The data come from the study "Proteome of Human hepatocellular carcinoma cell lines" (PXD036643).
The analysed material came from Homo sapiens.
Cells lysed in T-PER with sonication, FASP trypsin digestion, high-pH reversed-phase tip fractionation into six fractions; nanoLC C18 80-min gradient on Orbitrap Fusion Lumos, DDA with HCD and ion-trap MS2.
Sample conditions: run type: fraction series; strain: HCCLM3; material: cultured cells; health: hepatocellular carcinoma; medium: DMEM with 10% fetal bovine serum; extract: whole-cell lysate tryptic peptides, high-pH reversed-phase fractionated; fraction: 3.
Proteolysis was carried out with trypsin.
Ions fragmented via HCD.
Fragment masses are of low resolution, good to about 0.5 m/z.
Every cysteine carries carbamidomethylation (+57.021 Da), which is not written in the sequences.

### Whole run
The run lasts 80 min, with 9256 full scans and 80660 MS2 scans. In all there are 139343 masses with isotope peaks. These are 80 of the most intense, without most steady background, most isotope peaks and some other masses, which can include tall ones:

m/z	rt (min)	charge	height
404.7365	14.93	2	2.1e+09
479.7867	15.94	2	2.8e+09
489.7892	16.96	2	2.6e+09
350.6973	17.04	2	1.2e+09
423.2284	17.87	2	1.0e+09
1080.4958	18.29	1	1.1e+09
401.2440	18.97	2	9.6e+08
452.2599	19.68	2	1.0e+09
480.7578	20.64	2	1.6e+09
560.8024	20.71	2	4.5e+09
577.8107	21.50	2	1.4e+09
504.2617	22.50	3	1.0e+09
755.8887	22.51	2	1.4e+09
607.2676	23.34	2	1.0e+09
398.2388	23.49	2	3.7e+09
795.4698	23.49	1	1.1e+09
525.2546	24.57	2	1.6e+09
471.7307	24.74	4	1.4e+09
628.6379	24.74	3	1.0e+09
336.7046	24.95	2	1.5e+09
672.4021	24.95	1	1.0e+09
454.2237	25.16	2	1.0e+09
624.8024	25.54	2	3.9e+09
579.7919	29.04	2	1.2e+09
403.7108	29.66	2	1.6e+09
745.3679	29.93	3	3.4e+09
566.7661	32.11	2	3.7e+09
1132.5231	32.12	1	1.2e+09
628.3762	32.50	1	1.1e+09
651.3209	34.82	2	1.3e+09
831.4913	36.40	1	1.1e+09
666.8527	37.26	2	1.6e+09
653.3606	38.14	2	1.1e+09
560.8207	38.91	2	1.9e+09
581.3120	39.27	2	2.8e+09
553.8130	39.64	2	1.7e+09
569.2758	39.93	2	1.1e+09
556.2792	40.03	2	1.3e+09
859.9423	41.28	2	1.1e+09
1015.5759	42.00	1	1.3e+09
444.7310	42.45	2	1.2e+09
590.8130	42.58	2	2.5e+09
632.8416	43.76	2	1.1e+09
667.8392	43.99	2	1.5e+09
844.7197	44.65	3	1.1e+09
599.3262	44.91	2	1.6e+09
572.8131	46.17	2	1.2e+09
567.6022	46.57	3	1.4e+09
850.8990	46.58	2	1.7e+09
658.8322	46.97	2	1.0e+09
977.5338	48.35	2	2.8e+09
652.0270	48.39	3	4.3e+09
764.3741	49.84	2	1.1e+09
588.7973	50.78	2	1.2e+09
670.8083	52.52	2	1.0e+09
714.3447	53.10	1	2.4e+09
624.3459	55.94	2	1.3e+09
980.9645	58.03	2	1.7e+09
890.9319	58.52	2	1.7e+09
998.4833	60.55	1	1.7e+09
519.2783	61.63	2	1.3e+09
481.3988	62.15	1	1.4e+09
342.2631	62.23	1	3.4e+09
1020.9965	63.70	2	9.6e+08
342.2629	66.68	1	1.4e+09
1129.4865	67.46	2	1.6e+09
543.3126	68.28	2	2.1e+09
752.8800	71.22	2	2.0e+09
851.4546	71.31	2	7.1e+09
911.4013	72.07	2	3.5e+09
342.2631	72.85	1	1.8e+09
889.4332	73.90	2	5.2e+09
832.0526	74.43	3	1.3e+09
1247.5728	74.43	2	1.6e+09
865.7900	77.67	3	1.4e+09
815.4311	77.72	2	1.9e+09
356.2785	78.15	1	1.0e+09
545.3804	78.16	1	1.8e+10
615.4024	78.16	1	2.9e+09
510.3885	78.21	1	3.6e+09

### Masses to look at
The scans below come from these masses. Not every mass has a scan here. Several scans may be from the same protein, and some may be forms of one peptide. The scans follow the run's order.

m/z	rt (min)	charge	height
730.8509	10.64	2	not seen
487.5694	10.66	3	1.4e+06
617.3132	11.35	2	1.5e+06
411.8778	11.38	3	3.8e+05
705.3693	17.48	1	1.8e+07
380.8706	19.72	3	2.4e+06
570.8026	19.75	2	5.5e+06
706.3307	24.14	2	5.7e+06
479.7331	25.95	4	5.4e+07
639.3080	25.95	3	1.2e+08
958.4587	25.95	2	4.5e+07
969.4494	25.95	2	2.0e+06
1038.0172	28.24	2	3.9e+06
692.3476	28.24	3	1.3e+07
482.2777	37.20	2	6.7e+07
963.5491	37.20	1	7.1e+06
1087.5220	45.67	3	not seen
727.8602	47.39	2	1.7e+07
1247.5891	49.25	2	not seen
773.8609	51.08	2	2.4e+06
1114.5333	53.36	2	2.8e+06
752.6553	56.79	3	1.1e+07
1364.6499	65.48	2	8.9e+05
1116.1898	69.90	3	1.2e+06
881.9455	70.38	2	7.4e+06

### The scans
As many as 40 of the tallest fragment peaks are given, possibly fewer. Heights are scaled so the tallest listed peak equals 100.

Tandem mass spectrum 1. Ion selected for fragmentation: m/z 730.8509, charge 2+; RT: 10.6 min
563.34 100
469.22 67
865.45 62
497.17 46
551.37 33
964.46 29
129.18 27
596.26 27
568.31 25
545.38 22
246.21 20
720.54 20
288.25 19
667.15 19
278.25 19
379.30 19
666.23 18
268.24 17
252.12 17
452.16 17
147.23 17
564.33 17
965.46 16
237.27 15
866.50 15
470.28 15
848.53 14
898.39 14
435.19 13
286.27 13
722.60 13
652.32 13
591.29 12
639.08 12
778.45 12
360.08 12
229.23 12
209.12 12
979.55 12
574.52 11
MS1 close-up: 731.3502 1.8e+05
Putative peptide: MNNHVSSKPSTMK
Chance of being right: 99%
Protein: Fatty acid CoA ligase Acsl3 (ACSL3, O95573)
Annotated peaks: 563.34 y(5), 469.22 a(4), 865.45 y(8), 497.17 b(4), 551.37 y(10)++, 964.46 y(9), 129.18 y(1)-H2O, 596.26 b(5), 568.31 a(5), 545.38 y(5)-H2O, 246.21 b(2), 278.25 y(2), 379.30 y(3), 666.23 b(6)-NH3, 147.23 y(1), 564.33 y(5) iso1, 965.46 y(9) iso1, 866.50 y(8) iso1, 848.53 y(8)-NH3, 898.39 b(8), 778.45 y(7), 360.08 b(3), 229.23 b(2)-NH3

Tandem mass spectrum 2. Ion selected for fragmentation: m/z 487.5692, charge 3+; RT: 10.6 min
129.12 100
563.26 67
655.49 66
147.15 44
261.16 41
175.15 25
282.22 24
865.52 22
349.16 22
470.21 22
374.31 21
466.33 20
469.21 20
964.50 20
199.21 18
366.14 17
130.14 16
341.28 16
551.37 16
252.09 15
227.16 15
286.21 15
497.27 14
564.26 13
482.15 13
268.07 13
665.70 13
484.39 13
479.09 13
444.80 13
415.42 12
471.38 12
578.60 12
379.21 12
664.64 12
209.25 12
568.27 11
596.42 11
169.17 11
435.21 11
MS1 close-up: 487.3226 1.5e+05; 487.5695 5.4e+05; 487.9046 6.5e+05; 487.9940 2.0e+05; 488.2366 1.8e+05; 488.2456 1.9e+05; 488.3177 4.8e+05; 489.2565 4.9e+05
The same neutral mass as scan 1, in a different charge state and at about the same time. Shared peaks include scan 1's b(4), b(5), y(1), y(3), y(5), y(8), y(9) and y(10)++.
Putative peptide: MNNHVSSKPSTMK
Chance of being right: 99%
Protein: Fatty acid CoA ligase Acsl3 (ACSL3, O95573)
Annotated peaks: 129.12 y(1)-H2O, 563.26 y(5), 147.15 y(1), 261.16 y(2)-NH3, 282.22 y(5)++, 865.52 y(8), 466.33 y(4), 469.21 a(4), 964.50 y(9), 551.37 y(10)++, 497.27 b(4), 564.26 y(5) iso1, 665.70 y(12)++, 379.21 y(3), 568.27 a(5), 596.42 b(5)

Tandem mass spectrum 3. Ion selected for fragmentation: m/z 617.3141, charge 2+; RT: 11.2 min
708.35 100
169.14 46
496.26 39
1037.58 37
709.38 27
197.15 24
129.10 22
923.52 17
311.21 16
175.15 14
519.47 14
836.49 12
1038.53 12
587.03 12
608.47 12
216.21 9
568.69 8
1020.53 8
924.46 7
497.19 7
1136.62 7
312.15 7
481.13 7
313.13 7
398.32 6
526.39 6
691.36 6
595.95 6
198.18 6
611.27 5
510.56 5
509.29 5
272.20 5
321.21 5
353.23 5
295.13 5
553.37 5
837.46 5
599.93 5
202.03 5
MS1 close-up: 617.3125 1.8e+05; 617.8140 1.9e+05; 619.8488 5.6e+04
Putative peptide: PVNSKPDSAYR
Chance of being right: 99%
Protein: Fatty acid CoA ligase Acsl3 (ACSL3, O95573)
Annotated peaks: 708.35 y(6), 169.14 a(2), 496.26 y(4), 1037.58 y(9), 709.38 y(6) iso1, 197.15 b(2), 923.52 y(8), 311.21 b(3), 175.15 y(1), 519.47 y(9)++, 836.49 y(7), 1038.53 y(9) iso1, 608.47 precursor-H2O++, 568.69 y(10)++, 1020.53 y(9)-NH3, 924.46 y(8) iso1, 497.19 y(4) iso1, 1136.62 y(10), 398.32 b(4), 526.39 b(5), 691.36 y(6)-NH3, 611.27 y(5), 509.29 b(5)-NH3, 321.21 y(2)-NH3, 837.46 y(7) iso1

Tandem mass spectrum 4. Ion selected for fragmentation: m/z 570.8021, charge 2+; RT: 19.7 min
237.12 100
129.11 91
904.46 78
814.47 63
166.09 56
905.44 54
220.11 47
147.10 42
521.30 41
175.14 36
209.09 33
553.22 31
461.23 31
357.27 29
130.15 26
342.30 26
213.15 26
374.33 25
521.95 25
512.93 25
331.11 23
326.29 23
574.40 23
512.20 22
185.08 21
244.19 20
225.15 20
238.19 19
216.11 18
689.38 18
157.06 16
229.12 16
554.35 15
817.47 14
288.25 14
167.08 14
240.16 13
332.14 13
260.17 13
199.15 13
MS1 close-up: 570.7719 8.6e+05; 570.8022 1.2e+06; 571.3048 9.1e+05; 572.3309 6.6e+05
Putative peptide: VHSQDLSGGLK
Chance of being right: 99%
Protein: Ras and Rab interactor 2 (RIN2, Q8WYP3)
Annotated peaks: 237.12 b(2), 129.11 y(1)-H2O, 904.46 y(9), 905.44 y(9) iso1, 147.10 y(1), 521.30 y(10)++, 209.09 a(2), 461.23 y(5), 357.27 y(4)-NH3, 374.33 y(4), 574.40 y(6), 689.38 y(7), 817.47 y(8), 260.17 y(2)

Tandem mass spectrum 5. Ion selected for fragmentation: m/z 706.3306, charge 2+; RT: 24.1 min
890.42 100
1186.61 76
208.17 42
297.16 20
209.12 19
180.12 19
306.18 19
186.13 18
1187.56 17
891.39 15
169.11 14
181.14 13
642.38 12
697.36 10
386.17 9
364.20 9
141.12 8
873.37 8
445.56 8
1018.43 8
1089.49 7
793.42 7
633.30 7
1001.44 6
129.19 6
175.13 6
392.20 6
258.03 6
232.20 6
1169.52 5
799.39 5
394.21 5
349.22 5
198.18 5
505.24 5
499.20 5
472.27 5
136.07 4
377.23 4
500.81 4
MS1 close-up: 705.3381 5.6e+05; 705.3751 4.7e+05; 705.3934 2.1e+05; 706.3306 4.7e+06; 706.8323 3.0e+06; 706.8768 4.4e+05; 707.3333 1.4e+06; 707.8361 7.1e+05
Putative peptide: QPPAQPCQLCGR
Chance of being right: 99%
Protein: Zinc finger protein 428 (ZNF428, Q96B54)
Annotated peaks: 890.42 y(7), 1186.61 y(10), 208.17 b(2)-H2O, 306.18 b(3)-NH3, 1187.56 y(10) iso1, 891.39 y(7) iso1, 642.38 y(11)++, 697.36 precursor-H2O++, 873.37 y(7)-NH3, 1018.43 y(8), 1089.49 y(9), 793.42 y(6), 633.30 y(5), 1001.44 y(8)-NH3, 175.13 y(1), 392.20 y(3), 232.20 y(2), 1169.52 y(10)-NH3, 394.21 b(4), 198.18 a(2), 377.23 b(4)-NH3

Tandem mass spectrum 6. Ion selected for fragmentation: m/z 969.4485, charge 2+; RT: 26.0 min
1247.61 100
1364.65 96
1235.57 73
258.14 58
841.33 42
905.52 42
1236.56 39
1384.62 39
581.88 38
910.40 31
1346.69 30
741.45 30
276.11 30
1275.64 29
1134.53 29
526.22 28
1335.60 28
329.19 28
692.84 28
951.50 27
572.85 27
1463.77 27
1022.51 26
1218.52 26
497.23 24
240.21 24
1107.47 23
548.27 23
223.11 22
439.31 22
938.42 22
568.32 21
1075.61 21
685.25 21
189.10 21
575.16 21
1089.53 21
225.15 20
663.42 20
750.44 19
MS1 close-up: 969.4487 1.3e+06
Putative peptide: TSSAQVEGGVHSLHSYEK with a sodium ion in place of a proton (+21.982 Da) (unlocalised)
Chance of being right: 90%
Protein: Inosine-5'-monophosphate dehydrogenase 2 (IMPDH2, P12268)
Annotated peaks: 1364.65 y(12), 258.14 b(3)-H2O, 581.88 b(12)++, 276.11 b(3) or y(2), 1275.64 b(13), 1134.53 a(12), 526.22 y(4), 329.19 b(4)-H2O, 1463.77 y(13), 439.31 y(3), 938.42 b(10), 1075.61 b(11), 189.10 b(2), 663.42 y(5), 750.44 b(15)++

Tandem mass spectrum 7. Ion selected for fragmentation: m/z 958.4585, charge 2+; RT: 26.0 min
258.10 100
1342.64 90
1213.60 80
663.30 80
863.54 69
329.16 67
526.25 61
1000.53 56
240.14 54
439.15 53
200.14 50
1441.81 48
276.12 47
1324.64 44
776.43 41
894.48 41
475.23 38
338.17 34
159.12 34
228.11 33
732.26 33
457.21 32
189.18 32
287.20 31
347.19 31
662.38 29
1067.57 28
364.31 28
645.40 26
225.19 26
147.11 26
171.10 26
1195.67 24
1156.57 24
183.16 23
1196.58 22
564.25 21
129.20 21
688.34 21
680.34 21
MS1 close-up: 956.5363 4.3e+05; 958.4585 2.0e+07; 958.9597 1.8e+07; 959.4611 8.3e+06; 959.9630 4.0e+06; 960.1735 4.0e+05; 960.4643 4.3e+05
Against scan 6, the neutral mass is about 21.98 Da lighter. The peaks in common include that scan's b(2), y(3), y(4) and y(5). Moved by the same mass: scan 6's y(12) to 1342.64, y(13) to 1441.81.
Putative peptide: TSSAQVEGGVHSLHSYEK
Chance of being right: 99%
Protein: Inosine-5'-monophosphate dehydrogenase 2 (IMPDH2, P12268)
Annotated peaks: 258.10 b(3)-H2O, 1342.64 y(12), 1213.60 y(11), 663.30 y(5), 863.54 y(7), 329.16 b(4)-H2O, 526.25 y(4), 1000.53 y(8), 439.15 y(3), 1441.81 y(13), 276.12 y(2) or b(3), 776.43 y(6), 475.23 b(5), 457.21 b(5)-H2O, 189.18 b(2), 347.19 b(4), 645.40 y(5)-H2O, 147.11 y(1), 171.10 b(2)-H2O, 1195.67 y(11)-H2O, 1156.57 y(10), 129.20 y(1)-H2O

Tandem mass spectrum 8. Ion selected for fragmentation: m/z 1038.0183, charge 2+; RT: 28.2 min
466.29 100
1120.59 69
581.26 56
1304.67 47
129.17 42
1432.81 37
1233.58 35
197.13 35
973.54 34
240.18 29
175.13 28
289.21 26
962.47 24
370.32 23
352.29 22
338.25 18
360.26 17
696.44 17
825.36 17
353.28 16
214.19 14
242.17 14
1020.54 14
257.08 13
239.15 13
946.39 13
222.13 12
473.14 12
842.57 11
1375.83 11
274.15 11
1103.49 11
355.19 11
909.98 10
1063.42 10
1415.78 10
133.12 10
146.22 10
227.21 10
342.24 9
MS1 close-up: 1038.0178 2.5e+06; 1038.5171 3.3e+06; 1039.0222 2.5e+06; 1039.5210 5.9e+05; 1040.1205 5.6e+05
Putative peptide: KQLLCGAAIGTHEDDKYR
Chance of being right: 99%
Protein: Inosine-5'-monophosphate dehydrogenase 2 (IMPDH2, P12268)
Annotated peaks: 466.29 y(3), 1120.59 y(9), 581.26 y(4), 1304.67 y(11), 1432.81 y(13), 1233.58 y(10), 240.18 b(2)-NH3, 175.13 y(1), 962.47 y(7), 370.32 b(3), 352.29 b(3)-H2O, 338.25 y(2), 696.44 y(5), 825.36 y(6), 257.08 b(2), 239.15 b(2)-H2O, 842.57 b(8), 1375.83 y(12), 1103.49 y(9)-NH3, 909.98 y(16)++, 1063.42 y(8), 1415.78 y(13)-NH3, 342.24 a(3)

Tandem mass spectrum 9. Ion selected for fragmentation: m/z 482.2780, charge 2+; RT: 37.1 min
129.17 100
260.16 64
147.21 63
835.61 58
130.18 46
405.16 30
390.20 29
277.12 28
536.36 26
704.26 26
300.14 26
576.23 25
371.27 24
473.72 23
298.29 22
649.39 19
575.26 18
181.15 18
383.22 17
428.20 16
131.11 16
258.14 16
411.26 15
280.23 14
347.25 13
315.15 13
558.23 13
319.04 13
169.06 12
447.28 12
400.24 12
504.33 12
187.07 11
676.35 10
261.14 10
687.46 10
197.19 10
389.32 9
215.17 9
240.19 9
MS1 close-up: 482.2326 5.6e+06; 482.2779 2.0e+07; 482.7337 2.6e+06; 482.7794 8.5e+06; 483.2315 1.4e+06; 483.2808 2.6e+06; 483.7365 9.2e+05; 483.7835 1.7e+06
Putative peptide: KGEIFELK
Chance of being right: 99%
Protein: AP-2 complex subunit beta (AP2B1, P63010) (or a close relative)
Annotated peaks: 129.17 y(1)-H2O, 260.16 y(2), 147.21 y(1), 835.61 y(7), 536.36 y(4), 704.26 b(6), 371.27 y(3)-H2O, 649.39 y(5), 575.26 b(5), 428.20 b(4), 411.26 b(4)-NH3, 315.15 b(3), 558.23 b(5)-NH3, 169.06 b(2)-NH3, 389.32 y(3)

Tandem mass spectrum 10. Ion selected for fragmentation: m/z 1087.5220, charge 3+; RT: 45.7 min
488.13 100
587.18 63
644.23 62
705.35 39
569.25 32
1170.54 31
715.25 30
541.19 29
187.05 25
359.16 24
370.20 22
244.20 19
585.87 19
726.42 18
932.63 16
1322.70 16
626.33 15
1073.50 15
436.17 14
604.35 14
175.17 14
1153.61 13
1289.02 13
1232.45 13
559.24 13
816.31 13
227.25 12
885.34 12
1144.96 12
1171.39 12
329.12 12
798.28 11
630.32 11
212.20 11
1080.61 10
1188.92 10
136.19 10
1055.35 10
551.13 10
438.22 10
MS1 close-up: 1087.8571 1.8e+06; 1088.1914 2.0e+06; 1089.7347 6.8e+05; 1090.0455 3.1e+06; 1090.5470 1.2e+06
Putative peptide: TLSGGRPGAGPELELGTAGSPGGAPPEAAPGDCTR
Chance of being right: 90%
Protein: Ras and Rab interactor 2 (RIN2, Q8WYP3)
Annotated peaks: 705.35 y(6), 1170.54 y(11), 359.16 b(4), 585.87 y(11)++, 726.42 b(8), 1322.70 b(14), 1073.50 y(10), 436.17 y(3), 175.17 y(1), 1153.61 y(11)-NH3, 1232.45 y(26)++, 885.34 y(19)++, 1171.39 y(11) iso1, 1080.61 b(12), 551.13 y(4)

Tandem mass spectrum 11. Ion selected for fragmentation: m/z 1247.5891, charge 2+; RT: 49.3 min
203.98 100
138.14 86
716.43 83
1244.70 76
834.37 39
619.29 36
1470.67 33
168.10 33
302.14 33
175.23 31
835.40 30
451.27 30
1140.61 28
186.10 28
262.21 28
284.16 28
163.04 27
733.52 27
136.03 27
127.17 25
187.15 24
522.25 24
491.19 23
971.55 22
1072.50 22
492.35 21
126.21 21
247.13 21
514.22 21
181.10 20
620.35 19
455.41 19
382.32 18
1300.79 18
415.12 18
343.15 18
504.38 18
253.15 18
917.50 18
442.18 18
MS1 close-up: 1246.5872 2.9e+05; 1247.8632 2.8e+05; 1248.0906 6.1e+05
Putative peptide: TLSISNQYGDDEVTHTLQTESR
Chance of being right: 99%
Protein: Rhotekin (RTKN, Q9BST9)
Annotated peaks: 716.43 a(7) or y(6)-NH3, 834.37 y(7), 302.14 b(3), 175.23 y(1), 1140.61 y(20)++, 262.21 y(2), 284.16 b(3)-H2O, 733.52 y(6), 136.03 immonium Y, 971.55 y(8), 1072.50 y(9), 1300.79 y(11), 415.12 b(4)

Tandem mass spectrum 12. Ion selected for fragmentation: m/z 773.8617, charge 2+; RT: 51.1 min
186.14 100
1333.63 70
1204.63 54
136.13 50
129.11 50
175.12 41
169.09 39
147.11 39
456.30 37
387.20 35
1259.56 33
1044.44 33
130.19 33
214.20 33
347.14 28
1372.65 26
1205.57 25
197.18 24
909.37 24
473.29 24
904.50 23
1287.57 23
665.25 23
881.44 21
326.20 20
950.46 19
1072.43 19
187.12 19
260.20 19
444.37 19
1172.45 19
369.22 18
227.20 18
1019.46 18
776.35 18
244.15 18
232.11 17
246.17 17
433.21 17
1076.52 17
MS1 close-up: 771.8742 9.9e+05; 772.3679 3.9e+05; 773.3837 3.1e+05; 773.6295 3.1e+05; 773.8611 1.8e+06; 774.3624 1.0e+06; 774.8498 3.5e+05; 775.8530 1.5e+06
Putative peptide: NVEGQDMLYQSLK + a sodium ion in place of a proton (+21.982 Da) (site open)
Chance of being right: 90%
Protein: AP-2 complex subunit beta (AP2B1, P63010) (or a close relative)
Annotated peaks: 186.14 a(2), 1333.63 y(11), 1204.63 y(10), 136.13 immonium Y, 129.11 y(1)-H2O, 147.11 y(1), 214.20 b(2), 347.14 y(3), 1372.65 a(12), 1205.57 y(10) iso1, 197.18 b(2)-NH3, 909.37 b(8), 1287.57 b(11), 665.25 b(6), 881.44 a(8), 326.20 b(3)-NH3, 1072.43 b(9), 260.20 y(2), 1019.46 y(8)

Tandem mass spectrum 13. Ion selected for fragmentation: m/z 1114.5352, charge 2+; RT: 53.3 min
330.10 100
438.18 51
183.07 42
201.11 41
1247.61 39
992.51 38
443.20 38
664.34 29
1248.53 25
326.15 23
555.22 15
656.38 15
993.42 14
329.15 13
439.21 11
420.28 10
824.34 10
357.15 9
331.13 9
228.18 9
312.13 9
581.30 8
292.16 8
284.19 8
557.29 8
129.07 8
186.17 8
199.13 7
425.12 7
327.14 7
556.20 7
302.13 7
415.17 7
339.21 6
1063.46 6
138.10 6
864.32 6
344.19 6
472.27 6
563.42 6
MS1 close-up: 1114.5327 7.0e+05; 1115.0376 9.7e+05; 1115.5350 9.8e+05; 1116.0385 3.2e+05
Putative peptide: [+42.0106]-SAELNVPIDPSAPACPEPGHK
Chance of being right: 99%
Protein: Protein orai-2 (ORAI2, Q96SN7)
Annotated peaks: 330.10 b(3), 438.18 y(4), 183.07 b(2)-H2O, 201.11 b(2), 1247.61 y(12), 992.51 y(9), 443.20 b(4), 664.34 y(6), 1248.53 y(12) iso1, 656.38 b(6), 993.42 y(9) iso1, 439.21 y(4) iso1, 420.28 y(4)-H2O, 824.34 y(7), 312.13 b(3)-H2O, 284.19 y(2), 557.29 b(5), 129.07 y(1)-H2O, 425.12 b(4)-H2O, 302.13 a(3), 415.17 a(4), 1063.46 y(10)

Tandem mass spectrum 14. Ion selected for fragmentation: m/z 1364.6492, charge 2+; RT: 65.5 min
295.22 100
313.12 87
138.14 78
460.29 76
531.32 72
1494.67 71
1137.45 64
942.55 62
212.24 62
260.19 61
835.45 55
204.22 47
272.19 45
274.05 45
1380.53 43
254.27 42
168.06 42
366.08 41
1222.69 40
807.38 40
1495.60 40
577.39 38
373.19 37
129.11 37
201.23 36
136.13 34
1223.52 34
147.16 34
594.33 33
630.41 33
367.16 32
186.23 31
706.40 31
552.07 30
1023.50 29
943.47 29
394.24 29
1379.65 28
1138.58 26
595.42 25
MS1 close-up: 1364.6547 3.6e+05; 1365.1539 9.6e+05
Putative peptide: AAYDREESTNLEDYEPNTVASLLK
Chance of being right: 99%
Protein: RalA-binding protein 1 (RALBP1, Q15311)
Annotated peaks: 460.29 y(4), 531.32 y(5), 1494.67 b(13), 1137.45 b(10), 942.55 y(9), 260.19 y(2), 835.45 b(7), 807.38 a(7), 1495.60 b(13) iso1, 577.39 b(5), 373.19 y(3), 129.11 y(1)-H2O, 136.13 immonium Y, 147.16 y(1), 630.41 y(6), 706.40 b(6), 1023.50 b(9), 943.47 y(9) iso1, 1379.65 b(12), 1138.58 b(10) iso1

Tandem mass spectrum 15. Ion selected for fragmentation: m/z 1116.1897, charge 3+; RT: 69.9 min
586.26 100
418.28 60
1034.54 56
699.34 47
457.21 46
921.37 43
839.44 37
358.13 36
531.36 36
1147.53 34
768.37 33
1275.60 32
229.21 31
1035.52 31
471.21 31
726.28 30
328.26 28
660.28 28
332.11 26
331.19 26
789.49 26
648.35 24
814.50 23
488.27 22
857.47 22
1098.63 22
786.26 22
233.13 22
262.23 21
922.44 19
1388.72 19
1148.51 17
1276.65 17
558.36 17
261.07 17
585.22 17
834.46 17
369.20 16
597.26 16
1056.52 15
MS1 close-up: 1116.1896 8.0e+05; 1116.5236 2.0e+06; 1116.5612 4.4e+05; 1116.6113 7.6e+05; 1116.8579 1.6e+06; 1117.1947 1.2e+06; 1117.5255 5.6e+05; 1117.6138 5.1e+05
Putative peptide: NKDDRPNTDIVDEDPYAIQIISWCPESR
Chance of being right: 99%
Protein: Syntaxin-binding protein 5 (STXBP5, Q5T5C0)
Annotated peaks: 1034.54 y(8), 921.37 y(7), 358.13 b(3), 1147.53 y(9), 1275.60 y(10), 1035.52 y(8) iso1, 471.21 b(8)++ or y(4)-NH3, 726.28 b(6), 648.35 y(5), 814.50 b(14)++, 488.27 y(4), 262.23 y(2), 922.44 y(7) iso1, 1388.72 y(11), 1148.51 y(9) iso1, 1276.65 y(10) iso1, 585.22 b(10)++, 834.46 y(6), 1056.52 b(9)

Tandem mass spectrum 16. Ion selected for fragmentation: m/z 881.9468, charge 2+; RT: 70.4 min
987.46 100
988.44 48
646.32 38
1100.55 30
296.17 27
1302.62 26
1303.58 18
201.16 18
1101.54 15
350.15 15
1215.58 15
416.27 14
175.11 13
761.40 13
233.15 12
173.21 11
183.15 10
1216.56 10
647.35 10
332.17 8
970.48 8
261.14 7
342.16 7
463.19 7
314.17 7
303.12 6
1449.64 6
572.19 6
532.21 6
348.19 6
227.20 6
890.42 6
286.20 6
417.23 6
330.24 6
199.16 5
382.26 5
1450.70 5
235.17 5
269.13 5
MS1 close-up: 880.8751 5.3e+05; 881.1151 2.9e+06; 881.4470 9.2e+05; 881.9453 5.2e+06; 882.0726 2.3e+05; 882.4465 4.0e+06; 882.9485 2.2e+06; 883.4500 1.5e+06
Putative peptide: LSLFSDLPEDTELQR
Chance of being right: 99%
Protein: Rhotekin (RTKN, Q9BST9)
Annotated peaks: 987.46 y(8), 988.44 y(8) iso1, 646.32 y(5), 1100.55 y(9), 296.17 b(3)-H2O, 1302.62 y(11), 1303.58 y(11) iso1, 201.16 b(2), 1101.54 y(9) iso1, 1215.58 y(10), 416.27 y(3), 175.11 y(1), 761.40 y(6), 173.21 a(2), 183.15 b(2)-H2O, 1216.56 y(10) iso1, 647.35 y(5) iso1, 970.48 y(8)-NH3, 314.17 b(3), 303.12 y(2), 1449.64 y(12), 890.42 y(7), 1450.70 y(12) iso1

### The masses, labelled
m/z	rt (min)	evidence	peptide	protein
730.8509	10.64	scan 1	MNNHVSSKPSTMK	ACSL3
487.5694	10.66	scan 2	MNNHVSSKPSTMK	ACSL3
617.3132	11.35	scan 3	PVNSKPDSAYR	ACSL3
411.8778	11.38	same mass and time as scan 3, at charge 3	PVNSKPDSAYR	ACSL3
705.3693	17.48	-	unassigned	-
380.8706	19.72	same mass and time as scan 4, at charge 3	VHSQDLSGGLK	RIN2
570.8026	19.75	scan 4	VHSQDLSGGLK	RIN2
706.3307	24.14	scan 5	QPPAQPCQLCGR	ZNF428
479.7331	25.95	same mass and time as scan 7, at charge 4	TSSAQVEGGVHSLHSYEK	IMPDH2
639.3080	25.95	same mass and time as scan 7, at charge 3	TSSAQVEGGVHSLHSYEK	IMPDH2
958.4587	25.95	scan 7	TSSAQVEGGVHSLHSYEK	IMPDH2
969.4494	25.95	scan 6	TSSAQVEGGVHSLHSYEK plus a sodium ion in place of a proton (+21.982 Da), site not determined	IMPDH2
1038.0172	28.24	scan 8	KQLLCGAAIGTHEDDKYR	IMPDH2
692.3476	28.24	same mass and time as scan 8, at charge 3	KQLLCGAAIGTHEDDKYR	IMPDH2
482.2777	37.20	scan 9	KGEIFELK	AP2B1 (or a close relative)
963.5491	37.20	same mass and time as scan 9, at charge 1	KGEIFELK	AP2B1 (or a close relative)
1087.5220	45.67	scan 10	TLSGGRPGAGPELELGTAGSPGGAPPEAAPGDCTR	RIN2
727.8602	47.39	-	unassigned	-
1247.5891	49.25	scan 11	TLSISNQYGDDEVTHTLQTESR	RTKN
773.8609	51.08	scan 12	NVEGQDMLYQSLK and a sodium ion in place of a proton (+21.982 Da), position not fixed by the fragments	AP2B1 (or a close relative)
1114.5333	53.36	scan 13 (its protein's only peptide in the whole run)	[+42.0106]-SAELNVPIDPSAPACPEPGHK	ORAI2 (rests on one peptide)
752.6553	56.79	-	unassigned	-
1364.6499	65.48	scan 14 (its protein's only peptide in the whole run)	AAYDREESTNLEDYEPNTVASLLK	RALBP1 (rests on one peptide)
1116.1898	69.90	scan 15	NKDDRPNTDIVDEDPYAIQIISWCPESR	STXBP5
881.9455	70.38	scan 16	LSLFSDLPEDTELQR	RTKN

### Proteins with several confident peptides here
- Scans 1, 2 and 3: 2 peptides of Fatty acid CoA ligase Acsl3 (ACSL3, O95573). These scans cover residues 1-13 and 59-69 of its 720 residues.
- Scans 4 and 10: 2 peptides of Ras and Rab interactor 2 (RIN2, Q8WYP3). These scans cover residues 279-289 and 376-410 of its 895 residues.
- Scans 6, 7 and 8: 2 peptides of Inosine-5'-monophosphate dehydrogenase 2 (IMPDH2, P12268). These scans cover residues 242-259 and 494-511 of its 514 residues.
- Scans 9 and 12: 2 peptides of AP-2 complex subunit beta (AP2B1, P63010). These scans cover residues 12-19 and 880-892 of its 937 residues. Each could also come from a close relative.
- Scans 11 and 16: 2 peptides of Rhotekin (RTKN, Q9BST9). These scans cover residues 29-43 and 380-401 of its 563 residues.